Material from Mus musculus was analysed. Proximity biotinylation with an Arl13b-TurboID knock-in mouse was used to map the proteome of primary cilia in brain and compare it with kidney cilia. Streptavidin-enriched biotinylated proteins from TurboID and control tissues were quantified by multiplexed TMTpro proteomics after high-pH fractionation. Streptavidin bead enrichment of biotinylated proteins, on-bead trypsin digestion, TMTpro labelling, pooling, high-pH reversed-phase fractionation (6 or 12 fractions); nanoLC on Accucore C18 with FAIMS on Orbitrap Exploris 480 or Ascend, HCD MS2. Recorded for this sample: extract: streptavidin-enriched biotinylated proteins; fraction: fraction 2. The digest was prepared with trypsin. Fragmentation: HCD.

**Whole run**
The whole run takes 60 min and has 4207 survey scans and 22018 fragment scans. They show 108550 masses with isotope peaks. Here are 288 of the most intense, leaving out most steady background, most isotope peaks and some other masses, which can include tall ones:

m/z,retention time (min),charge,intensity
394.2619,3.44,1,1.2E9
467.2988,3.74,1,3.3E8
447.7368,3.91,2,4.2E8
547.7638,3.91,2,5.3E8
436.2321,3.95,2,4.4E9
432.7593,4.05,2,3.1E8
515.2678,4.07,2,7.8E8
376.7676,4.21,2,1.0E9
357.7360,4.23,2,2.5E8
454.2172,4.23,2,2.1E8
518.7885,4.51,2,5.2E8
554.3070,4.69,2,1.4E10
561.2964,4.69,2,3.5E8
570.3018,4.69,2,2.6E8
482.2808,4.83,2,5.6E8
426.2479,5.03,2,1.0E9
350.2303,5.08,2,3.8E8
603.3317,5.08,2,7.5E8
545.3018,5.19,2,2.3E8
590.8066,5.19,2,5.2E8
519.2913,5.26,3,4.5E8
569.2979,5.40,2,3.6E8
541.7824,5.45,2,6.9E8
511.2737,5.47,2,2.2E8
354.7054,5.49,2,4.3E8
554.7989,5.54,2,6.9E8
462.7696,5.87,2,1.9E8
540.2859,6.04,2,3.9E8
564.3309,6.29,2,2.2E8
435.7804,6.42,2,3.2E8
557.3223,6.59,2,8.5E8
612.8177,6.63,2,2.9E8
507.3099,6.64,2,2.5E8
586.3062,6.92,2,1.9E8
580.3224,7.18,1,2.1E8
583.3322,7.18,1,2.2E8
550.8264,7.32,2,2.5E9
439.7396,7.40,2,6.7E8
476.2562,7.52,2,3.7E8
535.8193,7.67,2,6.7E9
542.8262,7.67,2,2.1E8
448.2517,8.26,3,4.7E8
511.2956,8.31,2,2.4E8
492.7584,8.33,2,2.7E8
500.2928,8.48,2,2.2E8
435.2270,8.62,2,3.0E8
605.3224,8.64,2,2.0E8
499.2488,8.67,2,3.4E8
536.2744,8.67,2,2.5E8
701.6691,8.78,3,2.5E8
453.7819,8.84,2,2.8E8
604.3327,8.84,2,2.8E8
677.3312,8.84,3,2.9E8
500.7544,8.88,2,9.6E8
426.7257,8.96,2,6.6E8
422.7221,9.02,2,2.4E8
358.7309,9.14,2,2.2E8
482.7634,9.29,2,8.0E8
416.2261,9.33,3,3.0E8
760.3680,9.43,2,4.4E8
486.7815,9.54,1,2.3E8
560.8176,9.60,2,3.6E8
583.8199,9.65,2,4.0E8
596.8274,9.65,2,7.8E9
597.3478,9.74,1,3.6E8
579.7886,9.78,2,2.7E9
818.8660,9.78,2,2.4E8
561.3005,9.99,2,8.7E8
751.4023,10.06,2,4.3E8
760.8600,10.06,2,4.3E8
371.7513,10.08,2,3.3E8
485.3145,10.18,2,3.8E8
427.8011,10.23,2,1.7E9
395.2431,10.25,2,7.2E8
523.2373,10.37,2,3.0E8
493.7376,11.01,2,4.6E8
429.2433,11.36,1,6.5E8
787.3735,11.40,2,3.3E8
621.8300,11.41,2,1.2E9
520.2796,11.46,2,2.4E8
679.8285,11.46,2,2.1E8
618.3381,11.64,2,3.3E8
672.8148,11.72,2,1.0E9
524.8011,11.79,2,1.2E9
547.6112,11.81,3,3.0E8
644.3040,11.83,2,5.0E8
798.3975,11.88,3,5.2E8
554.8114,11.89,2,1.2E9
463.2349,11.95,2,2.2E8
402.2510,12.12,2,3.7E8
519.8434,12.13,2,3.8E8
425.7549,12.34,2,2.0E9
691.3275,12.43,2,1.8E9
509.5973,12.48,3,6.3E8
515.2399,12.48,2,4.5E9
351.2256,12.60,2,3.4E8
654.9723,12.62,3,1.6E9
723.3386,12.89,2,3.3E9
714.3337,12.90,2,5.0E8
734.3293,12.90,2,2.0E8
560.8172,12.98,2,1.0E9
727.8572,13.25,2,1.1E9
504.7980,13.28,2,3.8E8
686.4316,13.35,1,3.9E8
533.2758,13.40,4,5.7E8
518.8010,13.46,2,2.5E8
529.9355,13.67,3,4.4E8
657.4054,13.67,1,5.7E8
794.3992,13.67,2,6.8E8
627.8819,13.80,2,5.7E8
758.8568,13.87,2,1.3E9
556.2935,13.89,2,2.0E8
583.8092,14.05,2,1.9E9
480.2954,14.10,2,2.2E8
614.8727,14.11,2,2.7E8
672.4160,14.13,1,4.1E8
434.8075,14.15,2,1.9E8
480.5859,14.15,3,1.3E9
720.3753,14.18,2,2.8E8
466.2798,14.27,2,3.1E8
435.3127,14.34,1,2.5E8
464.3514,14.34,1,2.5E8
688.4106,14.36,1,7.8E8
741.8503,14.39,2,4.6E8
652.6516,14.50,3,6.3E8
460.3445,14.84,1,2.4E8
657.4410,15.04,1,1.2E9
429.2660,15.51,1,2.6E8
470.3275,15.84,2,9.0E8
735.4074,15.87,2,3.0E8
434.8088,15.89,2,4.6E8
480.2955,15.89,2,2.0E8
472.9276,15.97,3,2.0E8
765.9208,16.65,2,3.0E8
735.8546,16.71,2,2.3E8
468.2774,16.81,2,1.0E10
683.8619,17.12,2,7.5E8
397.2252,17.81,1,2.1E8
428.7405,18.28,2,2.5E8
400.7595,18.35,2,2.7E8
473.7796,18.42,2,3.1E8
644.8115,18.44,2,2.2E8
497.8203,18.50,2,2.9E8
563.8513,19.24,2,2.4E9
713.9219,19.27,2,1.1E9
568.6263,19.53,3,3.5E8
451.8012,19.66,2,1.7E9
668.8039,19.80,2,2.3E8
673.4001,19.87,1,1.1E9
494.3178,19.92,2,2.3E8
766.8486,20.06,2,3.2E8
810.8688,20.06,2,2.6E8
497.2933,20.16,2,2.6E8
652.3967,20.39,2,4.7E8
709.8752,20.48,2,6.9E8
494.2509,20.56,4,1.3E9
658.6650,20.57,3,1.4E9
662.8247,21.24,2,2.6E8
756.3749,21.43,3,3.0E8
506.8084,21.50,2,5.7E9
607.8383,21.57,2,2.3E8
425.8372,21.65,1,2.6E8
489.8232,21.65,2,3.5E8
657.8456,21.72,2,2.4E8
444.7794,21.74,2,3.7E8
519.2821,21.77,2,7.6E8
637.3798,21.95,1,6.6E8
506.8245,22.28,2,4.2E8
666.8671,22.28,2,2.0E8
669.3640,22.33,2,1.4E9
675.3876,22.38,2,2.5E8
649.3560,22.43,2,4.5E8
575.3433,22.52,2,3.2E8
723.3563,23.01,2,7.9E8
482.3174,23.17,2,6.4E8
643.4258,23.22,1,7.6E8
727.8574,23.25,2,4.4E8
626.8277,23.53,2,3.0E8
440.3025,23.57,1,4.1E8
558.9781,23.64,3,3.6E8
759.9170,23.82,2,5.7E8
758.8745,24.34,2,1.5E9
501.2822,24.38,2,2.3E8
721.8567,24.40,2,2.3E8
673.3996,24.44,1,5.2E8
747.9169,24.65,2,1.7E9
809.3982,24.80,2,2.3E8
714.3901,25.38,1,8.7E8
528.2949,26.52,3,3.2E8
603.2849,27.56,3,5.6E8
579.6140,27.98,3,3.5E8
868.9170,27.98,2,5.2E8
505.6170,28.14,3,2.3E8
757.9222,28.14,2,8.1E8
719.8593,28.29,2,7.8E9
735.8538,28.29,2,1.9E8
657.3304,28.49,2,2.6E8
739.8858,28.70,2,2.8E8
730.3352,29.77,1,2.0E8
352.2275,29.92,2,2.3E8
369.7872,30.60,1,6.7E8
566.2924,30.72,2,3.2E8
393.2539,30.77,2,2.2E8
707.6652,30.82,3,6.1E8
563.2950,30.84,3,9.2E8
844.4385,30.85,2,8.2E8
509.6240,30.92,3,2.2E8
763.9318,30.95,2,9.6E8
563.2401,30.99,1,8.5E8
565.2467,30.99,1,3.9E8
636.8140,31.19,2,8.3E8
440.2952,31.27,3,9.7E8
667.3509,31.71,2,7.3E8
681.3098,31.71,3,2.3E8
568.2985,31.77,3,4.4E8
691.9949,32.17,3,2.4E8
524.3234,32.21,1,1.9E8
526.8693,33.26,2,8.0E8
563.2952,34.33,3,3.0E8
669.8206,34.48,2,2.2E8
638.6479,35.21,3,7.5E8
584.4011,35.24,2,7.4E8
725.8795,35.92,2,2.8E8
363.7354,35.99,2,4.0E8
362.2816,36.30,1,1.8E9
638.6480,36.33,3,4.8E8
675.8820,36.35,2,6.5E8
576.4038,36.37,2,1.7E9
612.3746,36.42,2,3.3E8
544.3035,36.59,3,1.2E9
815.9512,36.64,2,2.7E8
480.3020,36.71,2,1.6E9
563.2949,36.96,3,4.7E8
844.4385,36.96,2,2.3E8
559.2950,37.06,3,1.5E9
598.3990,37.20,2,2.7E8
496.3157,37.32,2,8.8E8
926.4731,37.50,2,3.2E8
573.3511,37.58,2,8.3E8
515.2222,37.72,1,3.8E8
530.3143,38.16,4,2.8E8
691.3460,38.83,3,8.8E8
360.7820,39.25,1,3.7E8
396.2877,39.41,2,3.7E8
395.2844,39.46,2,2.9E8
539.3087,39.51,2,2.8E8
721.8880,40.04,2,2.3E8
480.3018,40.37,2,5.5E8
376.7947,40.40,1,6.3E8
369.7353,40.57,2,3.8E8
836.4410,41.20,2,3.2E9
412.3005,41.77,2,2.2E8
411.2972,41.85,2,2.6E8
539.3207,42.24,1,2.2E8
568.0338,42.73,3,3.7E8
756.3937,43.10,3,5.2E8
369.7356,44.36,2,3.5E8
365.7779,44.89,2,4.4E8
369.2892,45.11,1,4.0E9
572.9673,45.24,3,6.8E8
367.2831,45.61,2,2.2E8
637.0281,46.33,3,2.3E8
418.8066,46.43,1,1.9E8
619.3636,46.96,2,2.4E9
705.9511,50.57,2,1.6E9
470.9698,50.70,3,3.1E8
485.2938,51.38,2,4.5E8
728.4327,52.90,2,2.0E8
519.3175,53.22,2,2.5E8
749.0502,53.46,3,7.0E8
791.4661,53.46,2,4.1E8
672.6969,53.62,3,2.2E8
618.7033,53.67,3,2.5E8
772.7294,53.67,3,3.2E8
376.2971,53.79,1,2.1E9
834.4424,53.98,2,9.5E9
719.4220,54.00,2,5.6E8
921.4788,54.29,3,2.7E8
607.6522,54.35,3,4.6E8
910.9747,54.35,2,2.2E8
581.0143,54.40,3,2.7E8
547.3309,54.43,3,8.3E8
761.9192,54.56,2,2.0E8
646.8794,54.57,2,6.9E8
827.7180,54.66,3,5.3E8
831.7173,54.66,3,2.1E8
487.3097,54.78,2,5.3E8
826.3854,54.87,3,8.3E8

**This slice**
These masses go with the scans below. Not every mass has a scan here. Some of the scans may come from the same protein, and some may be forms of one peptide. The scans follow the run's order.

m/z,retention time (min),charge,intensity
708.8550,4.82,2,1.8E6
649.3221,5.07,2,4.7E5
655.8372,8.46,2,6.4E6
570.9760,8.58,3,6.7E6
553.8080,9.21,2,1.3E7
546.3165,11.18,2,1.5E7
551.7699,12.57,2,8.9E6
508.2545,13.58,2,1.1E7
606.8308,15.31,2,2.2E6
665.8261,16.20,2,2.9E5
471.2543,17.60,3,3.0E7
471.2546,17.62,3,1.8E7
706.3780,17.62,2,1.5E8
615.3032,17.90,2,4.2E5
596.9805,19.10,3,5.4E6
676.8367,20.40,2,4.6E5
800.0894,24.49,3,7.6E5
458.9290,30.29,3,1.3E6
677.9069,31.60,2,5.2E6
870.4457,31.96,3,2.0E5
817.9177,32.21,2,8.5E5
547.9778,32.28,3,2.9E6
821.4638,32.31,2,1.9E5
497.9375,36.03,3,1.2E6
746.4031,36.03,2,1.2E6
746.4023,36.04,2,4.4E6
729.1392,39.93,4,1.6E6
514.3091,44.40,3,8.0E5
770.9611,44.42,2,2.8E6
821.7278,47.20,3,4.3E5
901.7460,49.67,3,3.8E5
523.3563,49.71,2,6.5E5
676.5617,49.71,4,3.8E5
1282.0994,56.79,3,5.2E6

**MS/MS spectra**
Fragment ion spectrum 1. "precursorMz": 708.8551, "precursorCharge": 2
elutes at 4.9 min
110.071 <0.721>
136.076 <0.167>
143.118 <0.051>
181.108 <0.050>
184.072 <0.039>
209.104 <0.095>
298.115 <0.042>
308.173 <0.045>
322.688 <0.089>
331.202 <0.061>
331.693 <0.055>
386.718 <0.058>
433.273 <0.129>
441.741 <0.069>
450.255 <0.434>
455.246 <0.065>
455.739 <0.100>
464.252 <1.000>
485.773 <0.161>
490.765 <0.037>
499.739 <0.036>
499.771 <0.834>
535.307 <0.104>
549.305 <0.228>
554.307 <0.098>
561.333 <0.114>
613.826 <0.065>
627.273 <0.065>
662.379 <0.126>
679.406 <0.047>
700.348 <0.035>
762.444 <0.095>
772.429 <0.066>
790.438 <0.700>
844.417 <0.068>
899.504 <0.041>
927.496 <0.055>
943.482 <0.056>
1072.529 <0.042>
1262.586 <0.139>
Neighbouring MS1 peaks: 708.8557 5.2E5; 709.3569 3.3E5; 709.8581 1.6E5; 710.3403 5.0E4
Ranked matches:
#1 [TMTpro]-QQTQHAVEGD (99%)
Source protein: Alpha-2-HS-glycoprotein (AHSG, P12763, Bos taurus), a common contaminant
Assignments:
110.071: imm. H
181.108: internal-HA-CO
209.104: internal-HA
308.173: internal-HAV
433.273: b1
455.246: b5-H2O^2
455.739: b5-NH3^2
464.252: b5^2
490.765: b6-H2O^2
499.771: b6^2
549.305: b7^2
561.333: b2
613.826: b8^2
627.273: y6
662.379: b3
700.348: precursor-NH3^2
762.444: a4
772.429: b4-H2O
790.438: b4
899.504: a5
927.496: b5

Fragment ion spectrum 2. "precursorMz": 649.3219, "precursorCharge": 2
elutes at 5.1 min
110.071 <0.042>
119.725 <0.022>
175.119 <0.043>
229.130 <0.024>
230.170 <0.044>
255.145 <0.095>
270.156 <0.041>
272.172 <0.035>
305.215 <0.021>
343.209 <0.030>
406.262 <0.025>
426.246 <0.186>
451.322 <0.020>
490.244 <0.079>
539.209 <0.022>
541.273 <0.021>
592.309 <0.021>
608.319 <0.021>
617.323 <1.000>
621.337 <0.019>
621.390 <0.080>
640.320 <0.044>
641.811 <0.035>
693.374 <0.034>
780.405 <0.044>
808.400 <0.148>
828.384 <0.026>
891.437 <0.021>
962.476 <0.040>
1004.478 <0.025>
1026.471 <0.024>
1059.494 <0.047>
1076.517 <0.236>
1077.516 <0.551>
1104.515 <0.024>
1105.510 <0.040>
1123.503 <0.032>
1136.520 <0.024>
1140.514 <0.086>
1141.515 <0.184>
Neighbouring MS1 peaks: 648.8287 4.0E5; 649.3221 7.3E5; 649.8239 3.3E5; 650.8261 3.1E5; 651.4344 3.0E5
Ranked matches:
#1 [TMTpro]-TGTEDM[Oxidation]APR (99%)
Source protein: Glutamate rich 3 (Erich3, F6QRE9)
Assignments:
175.119: y1
255.145: y2-NH3
272.172: y2
305.215: whole tag
343.209: y3
406.262: b1
426.246: y4-CH4SO
490.244: y4
541.273: y5-CH4SO
617.323: precursor-CH4SO^2
640.320: precursor-H2O^2
693.374: b4
780.405: a5
808.400: b5
828.384: y8-CH4SO
891.437: b6-CH4SO
962.476: b7-CH4SO
1026.471: b7
1105.510: b8-H2O

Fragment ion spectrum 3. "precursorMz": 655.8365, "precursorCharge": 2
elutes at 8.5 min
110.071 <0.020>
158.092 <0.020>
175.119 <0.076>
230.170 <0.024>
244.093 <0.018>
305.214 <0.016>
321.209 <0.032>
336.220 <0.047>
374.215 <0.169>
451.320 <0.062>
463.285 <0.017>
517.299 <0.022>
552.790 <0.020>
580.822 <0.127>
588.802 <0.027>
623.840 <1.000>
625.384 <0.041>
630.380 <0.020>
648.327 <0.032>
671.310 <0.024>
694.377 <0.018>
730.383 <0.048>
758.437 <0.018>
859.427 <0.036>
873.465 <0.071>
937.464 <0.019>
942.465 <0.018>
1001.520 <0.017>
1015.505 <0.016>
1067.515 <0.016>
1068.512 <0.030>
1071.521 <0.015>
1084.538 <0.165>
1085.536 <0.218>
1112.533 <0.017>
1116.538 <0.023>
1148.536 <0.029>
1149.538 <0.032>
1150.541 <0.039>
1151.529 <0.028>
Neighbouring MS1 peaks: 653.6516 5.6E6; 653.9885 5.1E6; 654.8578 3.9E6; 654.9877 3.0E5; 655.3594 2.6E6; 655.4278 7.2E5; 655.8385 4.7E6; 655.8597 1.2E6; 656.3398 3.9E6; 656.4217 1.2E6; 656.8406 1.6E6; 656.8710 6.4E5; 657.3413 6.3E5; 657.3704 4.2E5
Ranked matches:
#1 [TMTpro]-M[Oxidation]ELQDQAR (90%)
Source protein: Acyl-CoA dehydrogenase family member 11 (Acad11, Q80XL6)
Assignments:
158.092: y1-NH3
175.119: y1
305.214: whole tag
374.215: y3
623.840: precursor-CH4SO^2
630.380: b3-CH4SO
694.377: b3
730.383: y6
758.437: b4-CH4SO
859.427: y7
873.465: b5-CH4SO
937.464: b5
1001.520: b6-CH4SO

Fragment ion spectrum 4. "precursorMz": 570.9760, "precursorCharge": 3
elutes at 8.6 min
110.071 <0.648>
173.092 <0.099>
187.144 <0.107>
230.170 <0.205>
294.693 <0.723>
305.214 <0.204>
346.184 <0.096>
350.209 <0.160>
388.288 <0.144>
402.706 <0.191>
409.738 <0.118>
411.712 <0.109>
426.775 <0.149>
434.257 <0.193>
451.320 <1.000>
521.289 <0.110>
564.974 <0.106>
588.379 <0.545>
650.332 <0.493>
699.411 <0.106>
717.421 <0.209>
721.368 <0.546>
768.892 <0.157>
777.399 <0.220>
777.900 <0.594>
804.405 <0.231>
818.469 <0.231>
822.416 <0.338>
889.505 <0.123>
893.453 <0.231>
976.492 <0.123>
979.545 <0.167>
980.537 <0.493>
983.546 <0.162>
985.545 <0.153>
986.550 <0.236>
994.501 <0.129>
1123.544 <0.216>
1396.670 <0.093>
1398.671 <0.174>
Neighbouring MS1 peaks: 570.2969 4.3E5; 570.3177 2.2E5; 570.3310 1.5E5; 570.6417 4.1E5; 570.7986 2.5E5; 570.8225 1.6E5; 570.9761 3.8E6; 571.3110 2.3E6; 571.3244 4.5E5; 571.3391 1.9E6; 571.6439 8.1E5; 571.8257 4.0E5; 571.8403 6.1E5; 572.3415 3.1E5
Ranked matches:
#1 [TMTpro]-ESEATATEHK[TMTpro] (99%)
Source protein: Glutamate rich 3 (Erich3, F6QRE9)
Assignments:
110.071: imm. H
173.092: internal-AT
294.693: y2^2
305.214: whole tag
350.209: y3-H2O^2
409.738: y4^2
434.257: b1
451.320: y1
521.289: b2
564.974: precursor-H2O^3
588.379: y2
650.332: b3
699.411: y3-H2O
717.421: y3
721.368: b4
804.405: b5-H2O
818.469: y4
822.416: b5
889.505: y5
893.453: b6
976.492: b7-H2O
994.501: b7
1123.544: b8

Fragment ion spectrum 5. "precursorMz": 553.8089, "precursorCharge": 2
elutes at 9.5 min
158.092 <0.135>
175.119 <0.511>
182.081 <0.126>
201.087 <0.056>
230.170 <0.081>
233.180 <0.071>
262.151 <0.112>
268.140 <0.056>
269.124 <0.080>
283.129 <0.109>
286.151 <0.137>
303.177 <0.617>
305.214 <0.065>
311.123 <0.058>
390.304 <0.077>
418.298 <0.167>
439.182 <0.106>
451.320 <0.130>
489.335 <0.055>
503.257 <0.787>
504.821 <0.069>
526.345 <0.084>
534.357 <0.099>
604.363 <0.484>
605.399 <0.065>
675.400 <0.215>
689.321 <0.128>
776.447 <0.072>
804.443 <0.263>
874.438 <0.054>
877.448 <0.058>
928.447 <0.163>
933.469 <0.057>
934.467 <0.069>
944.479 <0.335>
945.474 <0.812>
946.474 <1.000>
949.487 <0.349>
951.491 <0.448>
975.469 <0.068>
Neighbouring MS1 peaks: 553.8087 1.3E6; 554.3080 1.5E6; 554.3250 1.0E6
Ranked matches:
#1 [TMTpro]-IADAEQR (99%)
Source protein: Keratin, type II cytoskeletal 2 epidermal (KRT2, P35908, Homo sapiens) (or a close relative), a common contaminant
Assignments:
158.092: y1-NH3
175.119: y1
201.087: internal-AE
286.151: y2-NH3
303.177: y2
305.214: whole tag
390.304: a1
418.298: b1
489.335: b2
503.257: y4
604.363: b3
675.400: b4
689.321: y6
776.447: a5
804.443: b5

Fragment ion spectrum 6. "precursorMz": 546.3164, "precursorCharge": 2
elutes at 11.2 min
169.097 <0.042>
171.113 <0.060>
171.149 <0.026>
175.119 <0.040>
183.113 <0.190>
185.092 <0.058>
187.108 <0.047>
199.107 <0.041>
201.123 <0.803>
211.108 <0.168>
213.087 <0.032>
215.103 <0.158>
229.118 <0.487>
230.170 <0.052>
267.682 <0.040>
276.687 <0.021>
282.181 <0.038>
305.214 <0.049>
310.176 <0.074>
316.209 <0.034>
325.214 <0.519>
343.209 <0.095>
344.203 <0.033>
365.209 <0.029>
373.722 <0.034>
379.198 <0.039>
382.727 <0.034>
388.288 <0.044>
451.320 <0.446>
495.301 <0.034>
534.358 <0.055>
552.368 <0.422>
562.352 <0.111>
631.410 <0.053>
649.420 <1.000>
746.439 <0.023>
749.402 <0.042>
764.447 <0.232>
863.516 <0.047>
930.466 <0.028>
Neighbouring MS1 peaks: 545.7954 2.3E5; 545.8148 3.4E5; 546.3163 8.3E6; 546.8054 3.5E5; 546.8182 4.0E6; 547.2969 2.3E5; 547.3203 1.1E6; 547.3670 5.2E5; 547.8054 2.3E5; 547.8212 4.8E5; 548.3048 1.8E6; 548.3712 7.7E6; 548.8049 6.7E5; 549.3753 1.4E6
Ranked matches:
#1 EVVDPTK[TMTpro] (99%)
Source protein: Alpha-2-HS-glycoprotein (AHSG, P12763, Bos taurus), a common contaminant
Assignments:
171.113: internal-PT-CO
185.092: internal-DP-CO
187.108: internal-VD-CO
199.107: internal-PT
201.123: a2
211.108: b2-H2O
213.087: internal-DP
215.103: internal-VD
229.118: b2
305.214: whole tag
310.176: b3-H2O
373.722: y4-H2O^2
382.727: y4^2
451.320: y1
534.358: y2-H2O
552.368: y2
631.410: y3-H2O
649.420: y3
746.439: y4-H2O
764.447: y4
863.516: y5

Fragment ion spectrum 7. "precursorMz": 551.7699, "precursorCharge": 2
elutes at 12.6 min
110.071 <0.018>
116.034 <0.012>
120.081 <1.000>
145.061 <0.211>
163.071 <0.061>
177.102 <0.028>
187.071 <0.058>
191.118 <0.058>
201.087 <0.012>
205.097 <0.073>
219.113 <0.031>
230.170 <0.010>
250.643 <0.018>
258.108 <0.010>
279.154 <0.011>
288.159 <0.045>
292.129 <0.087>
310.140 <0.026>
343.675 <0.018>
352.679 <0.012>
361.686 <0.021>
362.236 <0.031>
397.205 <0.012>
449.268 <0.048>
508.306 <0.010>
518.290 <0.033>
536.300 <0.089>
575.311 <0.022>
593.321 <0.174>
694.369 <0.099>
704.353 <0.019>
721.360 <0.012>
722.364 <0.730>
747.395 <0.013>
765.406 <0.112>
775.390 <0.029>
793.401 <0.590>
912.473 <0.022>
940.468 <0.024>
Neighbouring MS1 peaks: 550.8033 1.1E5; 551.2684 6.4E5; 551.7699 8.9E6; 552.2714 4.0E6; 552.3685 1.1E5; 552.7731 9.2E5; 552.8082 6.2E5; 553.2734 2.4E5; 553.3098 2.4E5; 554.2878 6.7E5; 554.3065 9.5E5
Ranked matches:
#1 [TMTpro]-GSSGEAFGS (99%)
Source protein: Keratin, type II cytoskeletal 2 epidermal (KRT2, P35908, Homo sapiens) (or a close relative), a common contaminant
Assignments:
120.081: imm. F
145.061: y2-H2O
163.071: y2
177.102: internal-FG-CO
187.071: internal-GE
191.118: internal-AF-CO
201.087: internal-EA
205.097: internal-FG
219.113: internal-AF
258.108: internal-GEA
292.129: y3-H2O
310.140: y3
362.236: b1
449.268: b2
508.306: a3
518.290: b3-H2O
536.300: b3
575.311: b4-H2O
593.321: b4
694.369: a5
704.353: b5-H2O
722.364: b5
765.406: a6
775.390: b6-H2O
793.401: b6
912.473: a7
940.468: b7

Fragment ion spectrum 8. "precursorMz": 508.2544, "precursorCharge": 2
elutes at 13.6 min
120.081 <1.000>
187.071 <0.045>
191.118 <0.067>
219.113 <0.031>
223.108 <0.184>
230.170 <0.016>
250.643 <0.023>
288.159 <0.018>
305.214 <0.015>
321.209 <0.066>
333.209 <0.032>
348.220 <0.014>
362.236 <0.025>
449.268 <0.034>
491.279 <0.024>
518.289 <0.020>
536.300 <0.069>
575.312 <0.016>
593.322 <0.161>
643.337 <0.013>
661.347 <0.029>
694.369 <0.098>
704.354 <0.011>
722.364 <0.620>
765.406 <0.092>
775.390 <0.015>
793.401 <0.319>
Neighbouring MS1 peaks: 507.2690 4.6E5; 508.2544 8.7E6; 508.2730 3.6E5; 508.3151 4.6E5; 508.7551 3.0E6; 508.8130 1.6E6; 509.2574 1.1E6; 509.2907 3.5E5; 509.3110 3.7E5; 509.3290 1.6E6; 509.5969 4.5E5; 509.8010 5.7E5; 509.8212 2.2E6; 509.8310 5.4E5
Compared with scan 7, the neutral mass is about 87.03 Da lighter. Recurring here: that scan's b1, b2, b3, b4, b5 and b6. Moved by the same mass: scan 7's y3 to 223.108 (y2 here).
Ranked matches:
#1 [TMTpro]-GSSGEAFG (99%)
Source protein: Keratin, type II cytoskeletal 2 epidermal (KRT2, P35908, Homo sapiens) (or a close relative), a common contaminant
Assignments:
120.081: imm. F
187.071: internal-GE
191.118: internal-AF-CO
219.113: internal-AF
223.108: y2
305.214: whole tag
362.236: b1
449.268: b2
518.289: b3-H2O
536.300: b3
575.312: b4-H2O
593.322: b4
694.369: a5
704.354: b5-H2O
722.364: b5
765.406: a6
775.390: b6-H2O
793.401: b6

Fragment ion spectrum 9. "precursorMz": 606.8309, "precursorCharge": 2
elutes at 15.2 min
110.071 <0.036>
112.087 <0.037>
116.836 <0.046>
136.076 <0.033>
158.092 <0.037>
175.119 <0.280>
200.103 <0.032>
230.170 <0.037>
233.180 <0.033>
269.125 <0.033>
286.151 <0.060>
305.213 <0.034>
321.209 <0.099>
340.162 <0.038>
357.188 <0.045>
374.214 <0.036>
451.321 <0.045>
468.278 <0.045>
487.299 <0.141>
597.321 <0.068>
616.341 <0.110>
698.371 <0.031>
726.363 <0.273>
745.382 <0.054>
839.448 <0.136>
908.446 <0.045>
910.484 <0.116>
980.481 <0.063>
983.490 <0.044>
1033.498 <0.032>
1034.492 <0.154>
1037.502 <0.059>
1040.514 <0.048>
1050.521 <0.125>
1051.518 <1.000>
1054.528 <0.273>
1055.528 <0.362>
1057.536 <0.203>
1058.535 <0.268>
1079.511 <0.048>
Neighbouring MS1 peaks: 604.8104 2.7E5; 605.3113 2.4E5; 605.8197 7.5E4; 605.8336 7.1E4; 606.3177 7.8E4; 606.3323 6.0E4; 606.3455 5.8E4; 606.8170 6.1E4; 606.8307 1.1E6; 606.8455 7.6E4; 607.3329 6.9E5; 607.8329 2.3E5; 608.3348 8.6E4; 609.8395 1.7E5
Ranked matches:
#1 [TMTpro]-YEEIAQR (99%)
Source protein: Keratin, type II cytoskeletal 2 epidermal (KRT2, P35908, Homo sapiens) (or a close relative), a common contaminant
Assignments:
112.087: imm. R-NH3
136.076: imm. Y
158.092: y1-NH3
175.119: y1
286.151: y2-NH3
305.213: whole tag
357.188: y3-NH3
374.214: y3
468.278: b1
487.299: y4
597.321: b2
616.341: y5
698.371: a3
726.363: b3
745.382: y6
839.448: b4
910.484: b5

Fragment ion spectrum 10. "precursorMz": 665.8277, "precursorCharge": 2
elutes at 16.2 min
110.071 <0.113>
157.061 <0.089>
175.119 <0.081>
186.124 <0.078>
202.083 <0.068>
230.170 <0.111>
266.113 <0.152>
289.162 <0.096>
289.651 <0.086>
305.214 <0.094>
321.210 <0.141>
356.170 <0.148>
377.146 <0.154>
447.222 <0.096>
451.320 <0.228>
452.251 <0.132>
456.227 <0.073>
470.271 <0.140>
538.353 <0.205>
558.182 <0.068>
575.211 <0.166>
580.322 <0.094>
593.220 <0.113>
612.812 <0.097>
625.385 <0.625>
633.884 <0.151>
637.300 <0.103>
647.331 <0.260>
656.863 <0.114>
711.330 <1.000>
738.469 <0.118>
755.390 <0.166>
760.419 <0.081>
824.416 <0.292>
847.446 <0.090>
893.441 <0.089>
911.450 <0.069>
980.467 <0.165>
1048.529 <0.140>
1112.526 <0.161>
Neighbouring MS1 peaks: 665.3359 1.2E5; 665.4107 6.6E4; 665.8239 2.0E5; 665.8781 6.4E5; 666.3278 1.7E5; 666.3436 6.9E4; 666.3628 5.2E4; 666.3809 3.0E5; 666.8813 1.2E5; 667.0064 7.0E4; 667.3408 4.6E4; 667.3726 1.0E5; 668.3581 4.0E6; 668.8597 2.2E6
Ranked matches:
#1 [TMTpro]-M[Oxidation]SGDLSSNVT (99%)
Source protein: Keratin, type II cytoskeletal 2 epidermal (KRT2, P35908, Homo sapiens) (or a close relative), a common contaminant
Assignments:
305.214: whole tag
452.251: b1
647.331: b4-CH4SO
711.330: b4
760.419: b5-CH4SO
824.416: b5
847.446: b6-CH4SO
893.441: b6-H2O
911.450: b6
980.467: b7-H2O
1048.529: b8-CH4SO
1112.526: b8

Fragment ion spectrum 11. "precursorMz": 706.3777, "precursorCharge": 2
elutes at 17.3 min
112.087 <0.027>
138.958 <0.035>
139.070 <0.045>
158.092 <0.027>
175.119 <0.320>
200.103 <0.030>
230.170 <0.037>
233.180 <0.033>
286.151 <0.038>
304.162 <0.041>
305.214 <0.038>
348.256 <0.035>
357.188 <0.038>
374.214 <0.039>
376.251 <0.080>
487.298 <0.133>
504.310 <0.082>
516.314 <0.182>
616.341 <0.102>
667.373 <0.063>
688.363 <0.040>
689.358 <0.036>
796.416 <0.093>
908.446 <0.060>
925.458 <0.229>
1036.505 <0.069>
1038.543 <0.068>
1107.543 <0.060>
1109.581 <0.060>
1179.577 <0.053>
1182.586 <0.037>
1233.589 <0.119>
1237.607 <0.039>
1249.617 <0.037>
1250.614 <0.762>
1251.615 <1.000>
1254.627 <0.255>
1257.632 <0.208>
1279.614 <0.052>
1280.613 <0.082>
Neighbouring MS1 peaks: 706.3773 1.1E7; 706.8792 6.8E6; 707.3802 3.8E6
Against scan 9, the neutral mass is about 199.09 Da heavier. The peaks in common include scan 9's y1, y3, y4 and y5. Moved by the same mass: scan 9's b1 to 667.373 (b3 here), b2 to 796.416 (b4 here), b3 to 925.458 (b5 here), b4 to 1038.543 (b6 here), b5 to 1109.581 (b7 here).
Ranked matches:
#1 [TMTpro]-AQYEEIAQR (99%)
Source protein: Keratin, type II cytoskeletal 2 epidermal (KRT2, P35908, Homo sapiens) (or a close relative), a common contaminant
Assignments:
112.087: imm. R-NH3
158.092: y1-NH3
175.119: y1
286.151: y2-NH3
305.214: whole tag
348.256: a1
357.188: y3-NH3
374.214: y3
376.251: b1
487.298: y4
504.310: b2
616.341: y5
667.373: b3
796.416: b4
908.446: y7
925.458: b5
1036.505: y8
1038.543: b6
1109.581: b7

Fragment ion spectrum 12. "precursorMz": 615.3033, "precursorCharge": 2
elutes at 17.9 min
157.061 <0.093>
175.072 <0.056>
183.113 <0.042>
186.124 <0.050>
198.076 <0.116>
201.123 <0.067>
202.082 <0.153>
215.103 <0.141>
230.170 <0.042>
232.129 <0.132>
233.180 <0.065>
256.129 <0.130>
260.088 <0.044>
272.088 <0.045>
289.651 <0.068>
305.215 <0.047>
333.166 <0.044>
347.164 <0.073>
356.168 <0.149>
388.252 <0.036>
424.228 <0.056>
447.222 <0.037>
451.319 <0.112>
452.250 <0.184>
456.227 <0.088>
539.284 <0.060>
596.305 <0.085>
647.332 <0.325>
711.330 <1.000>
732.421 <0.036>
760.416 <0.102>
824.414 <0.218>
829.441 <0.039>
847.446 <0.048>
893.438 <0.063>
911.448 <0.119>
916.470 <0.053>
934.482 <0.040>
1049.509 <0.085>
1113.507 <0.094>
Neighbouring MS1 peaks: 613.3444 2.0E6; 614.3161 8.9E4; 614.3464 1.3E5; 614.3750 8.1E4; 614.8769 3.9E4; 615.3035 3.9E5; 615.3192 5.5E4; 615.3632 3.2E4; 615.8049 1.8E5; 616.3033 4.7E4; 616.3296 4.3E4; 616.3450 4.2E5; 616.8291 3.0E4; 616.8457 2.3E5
Against scan 10, this peptide measures about 101.05 Da lighter. Shared peaks include scan 10's b1, b4, b5 and b6.
Ranked matches:
#1 [TMTpro]-M[Oxidation]SGDLSSNV (99%)
Source protein: Keratin, type II cytoskeletal 2 epidermal (KRT2, P35908, Homo sapiens) (or a close relative), a common contaminant
Assignments:
157.061: internal-SS-H2O
175.072: internal-SS
183.113: internal-LS-H2O
201.123: internal-LS
202.082: internal-SN
215.103: y2-NH3
232.129: y2
260.088: internal-SGD
305.215: whole tag
452.250: b1
539.284: b2
596.305: b3
647.332: b4-CH4SO
711.330: b4
760.416: b5-CH4SO
824.414: b5
847.446: b6-CH4SO
893.438: b6-H2O
911.448: b6
934.482: b7-CH4SO

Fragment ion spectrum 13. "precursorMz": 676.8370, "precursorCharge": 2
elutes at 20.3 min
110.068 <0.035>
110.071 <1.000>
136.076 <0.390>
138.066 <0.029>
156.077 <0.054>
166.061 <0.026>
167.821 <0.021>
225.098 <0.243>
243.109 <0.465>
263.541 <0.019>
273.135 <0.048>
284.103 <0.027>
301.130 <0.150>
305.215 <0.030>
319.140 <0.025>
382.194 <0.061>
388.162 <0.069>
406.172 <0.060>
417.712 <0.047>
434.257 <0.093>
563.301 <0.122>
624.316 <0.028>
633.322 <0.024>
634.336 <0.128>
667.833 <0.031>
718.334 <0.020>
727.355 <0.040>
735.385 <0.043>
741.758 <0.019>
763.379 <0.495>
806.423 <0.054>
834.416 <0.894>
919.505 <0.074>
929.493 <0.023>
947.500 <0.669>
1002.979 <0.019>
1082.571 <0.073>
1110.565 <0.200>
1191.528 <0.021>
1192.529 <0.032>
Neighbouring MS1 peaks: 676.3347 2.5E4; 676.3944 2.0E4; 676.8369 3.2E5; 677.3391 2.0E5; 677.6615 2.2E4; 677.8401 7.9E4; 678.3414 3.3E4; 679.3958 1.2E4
Ranked matches:
#1 [TMTpro]-EEAEALYHS (99%)
Source protein: Keratin, type II cytoskeletal 2 epidermal (KRT2, P35908, Homo sapiens) (or a close relative), a common contaminant
Assignments:
110.071: imm. H
136.076: imm. Y
225.098: y2-H2O
243.109: y2
273.135: internal-YH-CO
301.130: internal-YH
305.215: whole tag
388.162: y3-H2O
406.172: y3
434.257: b1
563.301: b2
624.316: b8^2
634.336: b3
667.833: precursor-H2O^2
735.385: a4
763.379: b4
806.423: a5
834.416: b5
919.505: a6
929.493: b6-H2O
947.500: b6
1082.571: a7
1110.565: b7

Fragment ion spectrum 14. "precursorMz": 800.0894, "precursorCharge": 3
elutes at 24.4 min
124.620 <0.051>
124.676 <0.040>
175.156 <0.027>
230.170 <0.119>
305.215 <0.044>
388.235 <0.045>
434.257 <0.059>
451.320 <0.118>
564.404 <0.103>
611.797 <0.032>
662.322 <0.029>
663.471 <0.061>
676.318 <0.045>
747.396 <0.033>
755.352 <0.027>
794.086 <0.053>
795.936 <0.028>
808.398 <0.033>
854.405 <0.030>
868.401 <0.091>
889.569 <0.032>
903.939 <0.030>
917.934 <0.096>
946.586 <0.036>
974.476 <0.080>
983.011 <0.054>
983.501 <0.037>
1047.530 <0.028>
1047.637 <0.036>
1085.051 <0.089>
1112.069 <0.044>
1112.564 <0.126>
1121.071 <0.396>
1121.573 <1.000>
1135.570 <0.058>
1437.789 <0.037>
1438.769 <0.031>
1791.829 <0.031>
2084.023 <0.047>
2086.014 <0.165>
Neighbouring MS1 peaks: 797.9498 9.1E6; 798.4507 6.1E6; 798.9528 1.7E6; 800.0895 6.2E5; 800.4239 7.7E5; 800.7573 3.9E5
Ranked matches:
#1 [TMTpro]-ETGSEREEETGPEVLK[TMTpro] (99%)
Source protein: Glutamate rich 3 (Erich3, F6QRE9)
Assignments:
305.215: whole tag
434.257: b1
451.320: y1
564.404: y2
611.797: b8^2
663.471: y3
676.318: b9^2
755.352: b11^2
794.086: precursor-H2O^3
795.936: y11^2
808.398: b5
868.401: b13^2
889.569: y5
917.934: b14^2
946.586: y6
974.476: b15^2
983.011: y15^2
1047.637: y7

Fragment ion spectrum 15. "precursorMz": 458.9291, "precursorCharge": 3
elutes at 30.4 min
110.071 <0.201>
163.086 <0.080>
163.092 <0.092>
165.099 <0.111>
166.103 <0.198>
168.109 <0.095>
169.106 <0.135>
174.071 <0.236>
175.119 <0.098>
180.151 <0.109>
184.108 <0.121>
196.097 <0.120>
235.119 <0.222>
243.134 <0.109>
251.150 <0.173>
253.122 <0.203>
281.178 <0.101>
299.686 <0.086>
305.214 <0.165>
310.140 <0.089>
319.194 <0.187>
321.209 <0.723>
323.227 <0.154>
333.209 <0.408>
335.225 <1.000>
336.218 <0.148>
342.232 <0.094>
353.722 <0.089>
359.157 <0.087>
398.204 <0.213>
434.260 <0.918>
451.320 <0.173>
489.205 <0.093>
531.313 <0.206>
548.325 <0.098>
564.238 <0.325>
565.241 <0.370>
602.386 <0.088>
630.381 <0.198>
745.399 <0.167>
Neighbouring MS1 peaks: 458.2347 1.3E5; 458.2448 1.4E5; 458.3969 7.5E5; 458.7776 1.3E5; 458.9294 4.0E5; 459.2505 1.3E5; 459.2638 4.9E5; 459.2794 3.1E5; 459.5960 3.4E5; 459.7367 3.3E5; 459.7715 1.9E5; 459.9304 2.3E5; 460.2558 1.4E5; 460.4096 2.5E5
Ranked matches:
#1 [TMTpro]-EPVPHLHEL (90%)
Source protein: N-fatty-acyl-amino acid synthase/hydrolase PM20D1 (Pm20d1, Q8C165)
Assignments:
110.071: imm. H
243.134: y2-H2O
305.214: whole tag
398.204: y3
434.260: b1
531.313: b2
602.386: a3
630.381: b3
745.399: y6

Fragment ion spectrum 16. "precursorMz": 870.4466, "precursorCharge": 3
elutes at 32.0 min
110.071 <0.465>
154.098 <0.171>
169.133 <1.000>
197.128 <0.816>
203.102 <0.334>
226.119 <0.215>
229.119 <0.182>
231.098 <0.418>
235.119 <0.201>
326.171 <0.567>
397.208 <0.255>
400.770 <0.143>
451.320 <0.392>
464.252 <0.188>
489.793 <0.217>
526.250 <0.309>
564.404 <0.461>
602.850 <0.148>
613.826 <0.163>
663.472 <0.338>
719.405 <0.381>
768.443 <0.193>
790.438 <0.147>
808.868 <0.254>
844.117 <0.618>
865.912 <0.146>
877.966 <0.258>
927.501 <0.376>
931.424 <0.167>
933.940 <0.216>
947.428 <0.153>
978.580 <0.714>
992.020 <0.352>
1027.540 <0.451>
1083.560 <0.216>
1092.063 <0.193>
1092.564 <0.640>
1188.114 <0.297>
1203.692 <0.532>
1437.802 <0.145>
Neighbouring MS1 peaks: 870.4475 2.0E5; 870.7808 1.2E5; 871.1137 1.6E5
Ranked matches:
#1 TEPVEAEVESTPHPQPLSTEK[TMTpro] (99%)
Source protein: Band 4.1-like protein 3 (Epb41l3, Q9WV92)
Assignments:
110.071: imm. H
169.133: internal-PV-CO
197.128: internal-PV
203.102: a2
226.119: internal-PQ
229.119: internal-VE
231.098: b2
235.119: internal-PH
326.171: internal-EPV
397.208: internal-PVEA
451.320: y1
489.793: y6^2
526.250: internal-PVEAE
719.405: y10^2
768.443: y4
877.966: y13^2
927.501: y14^2
978.580: y6
992.020: y15^2
1027.540: y16^2
1092.063: y17^2
1203.692: y8
1437.802: y10

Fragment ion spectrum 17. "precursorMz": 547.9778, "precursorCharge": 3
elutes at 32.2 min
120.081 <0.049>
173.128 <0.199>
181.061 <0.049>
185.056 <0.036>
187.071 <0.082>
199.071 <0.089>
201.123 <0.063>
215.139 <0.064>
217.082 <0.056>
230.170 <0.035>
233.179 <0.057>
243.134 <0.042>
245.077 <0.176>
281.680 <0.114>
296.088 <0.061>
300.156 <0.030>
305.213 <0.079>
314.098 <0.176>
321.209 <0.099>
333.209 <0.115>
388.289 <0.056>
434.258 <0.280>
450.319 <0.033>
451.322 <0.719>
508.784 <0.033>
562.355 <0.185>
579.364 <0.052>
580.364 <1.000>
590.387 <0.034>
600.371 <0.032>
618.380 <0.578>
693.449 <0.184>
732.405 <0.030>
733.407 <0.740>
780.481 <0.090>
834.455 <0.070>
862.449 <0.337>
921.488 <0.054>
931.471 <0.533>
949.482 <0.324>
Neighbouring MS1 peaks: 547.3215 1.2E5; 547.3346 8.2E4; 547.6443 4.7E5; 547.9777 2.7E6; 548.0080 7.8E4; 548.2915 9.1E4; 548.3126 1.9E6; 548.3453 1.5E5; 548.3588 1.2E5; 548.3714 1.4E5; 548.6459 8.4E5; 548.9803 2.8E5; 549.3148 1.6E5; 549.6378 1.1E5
Ranked matches:
#1 [TMTpro]-ELADESLEK[TMTpro] (99%)
Source protein: Acetyl-coenzyme A synthetase, cytoplasmic (Acss2, Q9QXG4)
Assignments:
173.128: internal-SL-CO
187.071: internal-AD
199.071: internal-ES-H2O
201.123: internal-SL
215.139: internal-LE-CO
217.082: internal-ES
243.134: internal-LE
245.077: internal-DE
281.680: y2-H2O^2
300.156: internal-LAD
305.213: whole tag
434.258: b1
451.322: y1
562.355: y2-H2O
580.364: y2
590.387: a3
600.371: b3-H2O
618.380: b3
693.449: y3
733.407: b4
780.481: y4
834.455: a5
862.449: b5
921.488: a6
931.471: b6-H2O
949.482: b6

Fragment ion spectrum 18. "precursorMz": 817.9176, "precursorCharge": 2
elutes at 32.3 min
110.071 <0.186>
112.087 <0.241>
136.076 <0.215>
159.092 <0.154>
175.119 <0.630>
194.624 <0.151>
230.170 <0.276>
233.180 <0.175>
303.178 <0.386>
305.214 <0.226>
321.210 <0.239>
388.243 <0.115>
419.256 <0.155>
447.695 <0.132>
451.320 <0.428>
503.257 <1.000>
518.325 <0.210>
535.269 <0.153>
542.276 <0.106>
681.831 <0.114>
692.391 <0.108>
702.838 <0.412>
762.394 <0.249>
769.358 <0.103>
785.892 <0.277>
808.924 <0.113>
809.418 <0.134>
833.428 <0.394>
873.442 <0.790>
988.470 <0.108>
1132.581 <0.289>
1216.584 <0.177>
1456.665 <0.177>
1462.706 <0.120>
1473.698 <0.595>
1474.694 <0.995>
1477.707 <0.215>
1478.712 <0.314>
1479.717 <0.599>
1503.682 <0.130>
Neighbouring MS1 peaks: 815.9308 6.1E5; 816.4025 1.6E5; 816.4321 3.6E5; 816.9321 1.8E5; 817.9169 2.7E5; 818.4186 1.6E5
Against scan 5, this peptide measures about 528.22 Da heavier. Recurring here: that scan's y1, y2 and y4. Moved by the same mass: scan 5's b3 to 1132.581 (b8 here).
Ranked matches:
#1 [TMTpro]-NVQ[Deamidated]DAIADAEQR (99%)
Source protein: Keratin, type II cytoskeletal 2 epidermal (KRT2, P35908, Homo sapiens) (or a close relative), a common contaminant
Assignments:
112.087: imm. R-NH3
175.119: y1
303.178: y2
305.214: whole tag
419.256: b1
503.257: y4
518.325: b2
762.394: b4
833.428: b5
873.442: y8
988.470: y9
1132.581: b8
1216.584: y11

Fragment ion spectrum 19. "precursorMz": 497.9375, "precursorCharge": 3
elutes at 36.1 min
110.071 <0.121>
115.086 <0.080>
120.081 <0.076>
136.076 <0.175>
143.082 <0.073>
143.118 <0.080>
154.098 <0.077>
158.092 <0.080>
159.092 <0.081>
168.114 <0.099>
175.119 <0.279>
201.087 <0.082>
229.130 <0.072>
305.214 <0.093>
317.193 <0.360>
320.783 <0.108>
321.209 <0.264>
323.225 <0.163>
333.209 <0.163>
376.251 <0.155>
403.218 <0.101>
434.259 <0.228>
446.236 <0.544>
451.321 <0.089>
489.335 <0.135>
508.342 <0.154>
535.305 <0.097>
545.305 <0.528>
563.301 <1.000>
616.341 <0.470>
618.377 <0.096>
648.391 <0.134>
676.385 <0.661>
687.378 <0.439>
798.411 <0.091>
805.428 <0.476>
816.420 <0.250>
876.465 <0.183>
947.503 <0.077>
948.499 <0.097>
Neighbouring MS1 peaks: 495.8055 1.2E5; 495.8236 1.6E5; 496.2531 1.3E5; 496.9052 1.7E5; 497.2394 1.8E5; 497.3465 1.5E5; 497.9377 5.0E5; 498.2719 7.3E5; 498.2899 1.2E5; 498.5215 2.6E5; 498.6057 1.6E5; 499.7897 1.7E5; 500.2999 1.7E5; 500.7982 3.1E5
Ranked matches:
#1 [TMTpro]-EEIEAAVEAAR (99%)
Source protein: 2-aminomuconic semialdehyde dehydrogenase (Aldh8a1, Q8BH00)
Assignments:
115.086: internal-AA-CO
143.082: internal-AA
158.092: y1-NH3
175.119: y1
201.087: internal-EA
229.130: y2-NH3
305.214: whole tag
317.193: y3
434.259: b1
446.236: y4
535.305: a2
545.305: y5
563.301: b2
616.341: y6
648.391: a3
676.385: b3
687.378: y7
798.411: y8-H2O
805.428: b4
816.420: y8
876.465: b5
947.503: b6

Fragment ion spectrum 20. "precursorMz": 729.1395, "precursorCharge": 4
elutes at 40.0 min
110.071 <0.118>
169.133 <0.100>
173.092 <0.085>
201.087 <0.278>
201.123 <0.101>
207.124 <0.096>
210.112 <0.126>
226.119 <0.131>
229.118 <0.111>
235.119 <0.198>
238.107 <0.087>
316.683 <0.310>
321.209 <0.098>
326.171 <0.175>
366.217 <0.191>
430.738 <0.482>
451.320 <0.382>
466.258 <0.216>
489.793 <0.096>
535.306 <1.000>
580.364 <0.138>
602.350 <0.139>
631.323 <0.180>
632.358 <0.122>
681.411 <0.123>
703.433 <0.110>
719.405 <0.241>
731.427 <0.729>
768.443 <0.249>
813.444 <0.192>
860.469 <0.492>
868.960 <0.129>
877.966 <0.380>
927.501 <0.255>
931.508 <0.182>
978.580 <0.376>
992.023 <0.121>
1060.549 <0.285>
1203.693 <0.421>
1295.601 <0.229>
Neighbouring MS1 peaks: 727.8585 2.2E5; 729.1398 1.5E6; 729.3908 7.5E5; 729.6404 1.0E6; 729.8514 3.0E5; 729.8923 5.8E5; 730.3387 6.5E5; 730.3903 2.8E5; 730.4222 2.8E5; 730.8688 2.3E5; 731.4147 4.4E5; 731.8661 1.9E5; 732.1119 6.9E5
Relative to scan 16, this peptide measures about 304.21 Da heavier. The peaks in common include scan 16's y4, y6, y6^2, y8, y10^2, y13^2, y14^2 and y15^2. Shifted by that mass: scan 16's b2 to 535.306.
Ranked matches:
#1 [TMTpro]-TEPVEAEVESTPHPQPLSTEK[TMTpro] (99%)
Source protein: Band 4.1-like protein 3 (Epb41l3, Q9WV92)
Assignments:
110.071: imm. H
173.092: internal-EA-CO
201.087: internal-EA
201.123: internal-LS
207.124: internal-PH-CO
226.119: internal-PQ
229.118: internal-VE
235.119: internal-PH
326.171: internal-EPV
451.320: y1
489.793: y6^2
535.306: b2
580.364: y2
602.350: y8^2
632.358: b3
681.411: y3
703.433: a4
719.405: y10^2
731.427: b4
768.443: y4
813.444: y12^2
860.469: b5
868.960: y13-H2O^2
877.966: y13^2
927.501: y14^2
931.508: b6
978.580: y6
992.023: y15^2
1060.549: b7
1203.693: y8

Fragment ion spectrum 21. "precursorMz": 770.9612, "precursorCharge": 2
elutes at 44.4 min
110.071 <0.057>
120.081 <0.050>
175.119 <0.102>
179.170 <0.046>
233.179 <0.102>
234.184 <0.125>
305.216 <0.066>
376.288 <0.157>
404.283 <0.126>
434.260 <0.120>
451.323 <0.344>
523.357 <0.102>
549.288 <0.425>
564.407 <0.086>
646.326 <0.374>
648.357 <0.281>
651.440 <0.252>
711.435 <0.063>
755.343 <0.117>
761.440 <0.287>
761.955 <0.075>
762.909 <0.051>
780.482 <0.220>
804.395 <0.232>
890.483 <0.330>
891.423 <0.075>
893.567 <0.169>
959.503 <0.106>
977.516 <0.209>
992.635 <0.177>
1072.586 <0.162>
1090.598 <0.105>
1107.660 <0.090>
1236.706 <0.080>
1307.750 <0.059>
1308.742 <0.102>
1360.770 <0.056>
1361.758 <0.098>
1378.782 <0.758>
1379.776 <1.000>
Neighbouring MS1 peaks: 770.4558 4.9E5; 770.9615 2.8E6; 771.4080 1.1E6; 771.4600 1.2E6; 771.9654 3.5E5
Ranked matches:
#1 [TMTpro]-EDVIESIK[TMTpro] (99%)
Source protein: Low-density lipoprotein receptor-related protein 2 (Lrp2, A2ARV4)
Assignments:
305.216: whole tag
434.260: b1
451.323: y1
549.288: b2
564.407: y2
648.357: b3
651.440: y3
761.440: b4
761.955: precursor-H2O^2
780.482: y4
890.483: b5
893.567: y5
959.503: b6-H2O
977.516: b6
992.635: y6
1072.586: b7-H2O
1090.598: b7
1107.660: y7

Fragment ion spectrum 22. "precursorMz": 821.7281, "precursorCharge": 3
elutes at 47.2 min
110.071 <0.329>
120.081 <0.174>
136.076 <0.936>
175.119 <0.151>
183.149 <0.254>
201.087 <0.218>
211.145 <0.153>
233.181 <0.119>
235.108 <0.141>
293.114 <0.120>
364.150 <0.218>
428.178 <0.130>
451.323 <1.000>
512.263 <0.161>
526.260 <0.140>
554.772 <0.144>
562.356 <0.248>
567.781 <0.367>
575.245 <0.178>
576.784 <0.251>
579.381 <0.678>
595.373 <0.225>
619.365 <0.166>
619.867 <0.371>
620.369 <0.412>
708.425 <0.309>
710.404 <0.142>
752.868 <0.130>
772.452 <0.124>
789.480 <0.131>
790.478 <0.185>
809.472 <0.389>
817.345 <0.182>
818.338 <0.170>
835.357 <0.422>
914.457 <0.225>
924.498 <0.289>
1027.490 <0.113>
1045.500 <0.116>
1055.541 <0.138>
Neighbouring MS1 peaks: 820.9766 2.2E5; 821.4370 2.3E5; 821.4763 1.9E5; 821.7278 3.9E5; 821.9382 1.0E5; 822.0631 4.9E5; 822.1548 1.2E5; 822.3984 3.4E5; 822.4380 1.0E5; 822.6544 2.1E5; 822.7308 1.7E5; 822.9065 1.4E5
Ranked matches:
#1 QTTNFENPIYAEMDTEQK[TMTpro] (90%)
Source protein: Low-density lipoprotein receptor-related protein 2 (Lrp2, A2ARV4)
Assignments:
120.081: imm. F
136.076: imm. Y
183.149: internal-PI-CO
201.087: internal-AE
211.145: internal-PI
235.108: internal-YA
364.150: internal-YAE
428.178: b4-NH3
451.323: y1
562.356: y2-NH3
575.245: b5-NH3
579.381: y2
708.425: y3
809.472: y4
817.345: b7-H2O
818.338: b7-NH3
835.357: b7
924.498: y5
1027.490: b9-H2O
1045.500: b9
1055.541: y6

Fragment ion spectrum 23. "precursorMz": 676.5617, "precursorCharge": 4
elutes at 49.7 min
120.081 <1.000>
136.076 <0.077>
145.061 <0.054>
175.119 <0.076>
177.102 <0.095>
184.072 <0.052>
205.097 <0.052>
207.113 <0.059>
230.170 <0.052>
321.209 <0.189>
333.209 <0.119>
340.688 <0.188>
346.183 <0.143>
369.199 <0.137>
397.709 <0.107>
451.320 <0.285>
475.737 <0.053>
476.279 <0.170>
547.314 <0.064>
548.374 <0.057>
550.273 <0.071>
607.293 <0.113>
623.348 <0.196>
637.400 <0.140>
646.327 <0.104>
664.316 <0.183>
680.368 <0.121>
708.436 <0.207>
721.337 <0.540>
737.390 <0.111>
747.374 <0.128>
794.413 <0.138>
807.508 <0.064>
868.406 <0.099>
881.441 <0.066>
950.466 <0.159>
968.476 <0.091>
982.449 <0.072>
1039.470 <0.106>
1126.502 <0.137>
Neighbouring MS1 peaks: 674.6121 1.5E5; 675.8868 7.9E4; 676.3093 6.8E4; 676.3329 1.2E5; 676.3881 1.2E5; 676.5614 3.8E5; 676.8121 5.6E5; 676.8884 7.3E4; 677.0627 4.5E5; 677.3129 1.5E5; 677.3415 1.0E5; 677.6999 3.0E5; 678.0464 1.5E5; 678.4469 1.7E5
Ranked matches:
#1 [TMTpro]-GGGFGGGSSFGGGSGFSGGGFGGGGFGGGR (99%)
Source protein: Keratin, type II cytoskeletal 2 epidermal (KRT2, P35908, Homo sapiens) (or a close relative), a common contaminant
Assignments:
120.081: imm. F
145.061: internal-GS
175.119: y1
177.102: internal-GF-CO
205.097: internal-GF
346.183: y4
476.279: b3
550.273: y6
607.293: y7
623.348: b4
664.316: y8
680.368: b5
721.337: y9
737.390: b6
794.413: b7
868.406: y10
881.441: b8
950.466: b9-H2O
968.476: b9
982.449: y12
1039.470: y13
1126.502: y14

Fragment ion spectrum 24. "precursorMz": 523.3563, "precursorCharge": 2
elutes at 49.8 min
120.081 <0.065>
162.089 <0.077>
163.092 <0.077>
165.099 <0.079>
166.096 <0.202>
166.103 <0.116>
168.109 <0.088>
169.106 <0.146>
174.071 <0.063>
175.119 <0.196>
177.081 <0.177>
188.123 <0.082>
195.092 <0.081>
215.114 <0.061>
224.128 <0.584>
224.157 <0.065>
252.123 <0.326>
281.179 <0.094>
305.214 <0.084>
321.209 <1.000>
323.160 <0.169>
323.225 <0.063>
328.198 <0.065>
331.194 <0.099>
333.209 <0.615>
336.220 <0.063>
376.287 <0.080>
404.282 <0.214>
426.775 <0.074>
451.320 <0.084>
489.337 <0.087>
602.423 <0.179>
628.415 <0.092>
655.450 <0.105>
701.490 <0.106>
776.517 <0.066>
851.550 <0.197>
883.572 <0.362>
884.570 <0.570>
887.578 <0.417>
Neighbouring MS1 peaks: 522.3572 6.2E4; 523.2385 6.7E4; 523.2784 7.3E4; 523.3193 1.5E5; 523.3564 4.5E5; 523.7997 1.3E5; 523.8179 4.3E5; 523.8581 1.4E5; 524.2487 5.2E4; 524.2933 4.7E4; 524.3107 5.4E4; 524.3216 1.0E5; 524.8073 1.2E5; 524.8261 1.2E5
Ranked matches:
#1 [TMTpro]-IAIVLGR (90%)
Source protein: Acyl-CoA dehydrogenase family member 11 (Acad11, Q80XL6) (or a close relative)
Assignments:
175.119: y1
215.114: y2-NH3
305.214: whole tag
328.198: y3-NH3
489.337: b2
602.423: b3
628.415: y6
701.490: b4

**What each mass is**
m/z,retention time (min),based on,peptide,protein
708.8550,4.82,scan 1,[TMTpro]-QQTQHAVEGD,"AHSG of Bos taurus, a contaminant"
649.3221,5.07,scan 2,[TMTpro]-TGTEDM[Oxidation]APR,Erich3
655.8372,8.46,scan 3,[TMTpro]-M[Oxidation]ELQDQAR,Acad11
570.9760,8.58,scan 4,[TMTpro]-ESEATATEHK[TMTpro],Erich3
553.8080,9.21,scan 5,[TMTpro]-IADAEQR,"KRT2 of Homo sapiens (or a close relative), a contaminant"
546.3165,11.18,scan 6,EVVDPTK[TMTpro],"AHSG of Bos taurus, a contaminant"
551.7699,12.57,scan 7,[TMTpro]-GSSGEAFGS,"KRT2 of Homo sapiens (or a close relative), a contaminant"
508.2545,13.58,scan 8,[TMTpro]-GSSGEAFG,"KRT2 of Homo sapiens (or a close relative), a contaminant"
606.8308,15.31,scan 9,[TMTpro]-YEEIAQR,"KRT2 of Homo sapiens (or a close relative), a contaminant"
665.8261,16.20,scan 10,[TMTpro]-M[Oxidation]SGDLSSNVT,"KRT2 of Homo sapiens (or a close relative), a contaminant"
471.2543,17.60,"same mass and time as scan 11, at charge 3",[TMTpro]-AQYEEIAQR,"KRT2 of Homo sapiens (or a close relative), a contaminant"
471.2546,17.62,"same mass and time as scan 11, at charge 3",[TMTpro]-AQYEEIAQR,"KRT2 of Homo sapiens (or a close relative), a contaminant"
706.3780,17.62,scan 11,[TMTpro]-AQYEEIAQR,"KRT2 of Homo sapiens (or a close relative), a contaminant"
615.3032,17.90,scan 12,[TMTpro]-M[Oxidation]SGDLSSNV,"KRT2 of Homo sapiens (or a close relative), a contaminant"
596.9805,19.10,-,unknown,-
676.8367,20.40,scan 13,[TMTpro]-EEAEALYHS,"KRT2 of Homo sapiens (or a close relative), a contaminant"
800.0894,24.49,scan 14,[TMTpro]-ETGSEREEETGPEVLK[TMTpro],Erich3
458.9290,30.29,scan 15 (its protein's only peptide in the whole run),[TMTpro]-EPVPHLHEL,Pm20d1 (rests on one peptide)
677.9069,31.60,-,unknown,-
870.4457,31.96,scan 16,TEPVEAEVESTPHPQPLSTEK[TMTpro],Epb41l3
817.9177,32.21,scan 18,[TMTpro]-NVQ[Deamidated]DAIADAEQR,"KRT2 of Homo sapiens (or a close relative), a contaminant"
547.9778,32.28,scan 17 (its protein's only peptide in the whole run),[TMTpro]-ELADESLEK[TMTpro],Acss2 (rests on one peptide)
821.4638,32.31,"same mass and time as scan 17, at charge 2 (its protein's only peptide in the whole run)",[TMTpro]-ELADESLEK[TMTpro],Acss2 (rests on one peptide)
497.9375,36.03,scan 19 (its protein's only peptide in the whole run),[TMTpro]-EEIEAAVEAAR,Aldh8a1 (rests on one peptide)
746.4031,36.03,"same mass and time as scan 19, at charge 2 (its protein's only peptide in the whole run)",[TMTpro]-EEIEAAVEAAR,Aldh8a1 (rests on one peptide)
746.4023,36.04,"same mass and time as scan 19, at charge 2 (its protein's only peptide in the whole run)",[TMTpro]-EEIEAAVEAAR,Aldh8a1 (rests on one peptide)
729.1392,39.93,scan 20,[TMTpro]-TEPVEAEVESTPHPQPLSTEK[TMTpro],Epb41l3
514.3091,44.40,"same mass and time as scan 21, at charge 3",[TMTpro]-EDVIESIK[TMTpro],Lrp2
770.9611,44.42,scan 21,[TMTpro]-EDVIESIK[TMTpro],Lrp2
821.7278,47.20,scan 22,QTTNFENPIYAEMDTEQK[TMTpro],Lrp2
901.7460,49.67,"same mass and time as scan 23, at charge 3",[TMTpro]-GGGFGGGSSFGGGSGFSGGGFGGGGFGGGR,"KRT2 of Homo sapiens (or a close relative), a contaminant"
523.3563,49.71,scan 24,[TMTpro]-IAIVLGR,Acad11 (or a close relative)
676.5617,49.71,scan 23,[TMTpro]-GGGFGGGSSFGGGSGFSGGGFGGGGFGGGR,"KRT2 of Homo sapiens (or a close relative), a contaminant"
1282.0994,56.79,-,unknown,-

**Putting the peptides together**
- Scans 1 and 6: 2 peptides of Alpha-2-HS-glycoprotein (AHSG, P12763, Bos taurus), a common contaminant. These scans cover residues 104-113 and 212-218 of its 359 residues.
- Scans 2, 4 and 14: 3 peptides of Glutamate rich 3 (Erich3, F6QRE9). These scans cover residues 1250-1265, 1345-1354 and 1554-1562 of its 1637 residues.
- Scans 3 and 24: 2 peptides of Acyl-CoA dehydrogenase family member 11 (Acad11, Q80XL6). These scans cover residues 548-554 and 766-773 of its 779 residues. 1 of the peptides could also come from a close relative.
- Scans 5, 7, 8, 9, 10, 11, 12, 13, 18 and 23: 10 peptides of Keratin, type II cytoskeletal 2 epidermal (KRT2, P35908, Homo sapiens), a common contaminant. These scans cover residues 93-122, 354-362, 365-373, 419-430, 491-500 and 624-632 of its 639 residues. 1 of the peptides could also come from a close relative.
- Scans 21 and 22: 2 peptides of Low-density lipoprotein receptor-related protein 2 (Lrp2, A2ARV4). These scans cover residues 4253-4260 and 4597-4614 of its 4660 residues.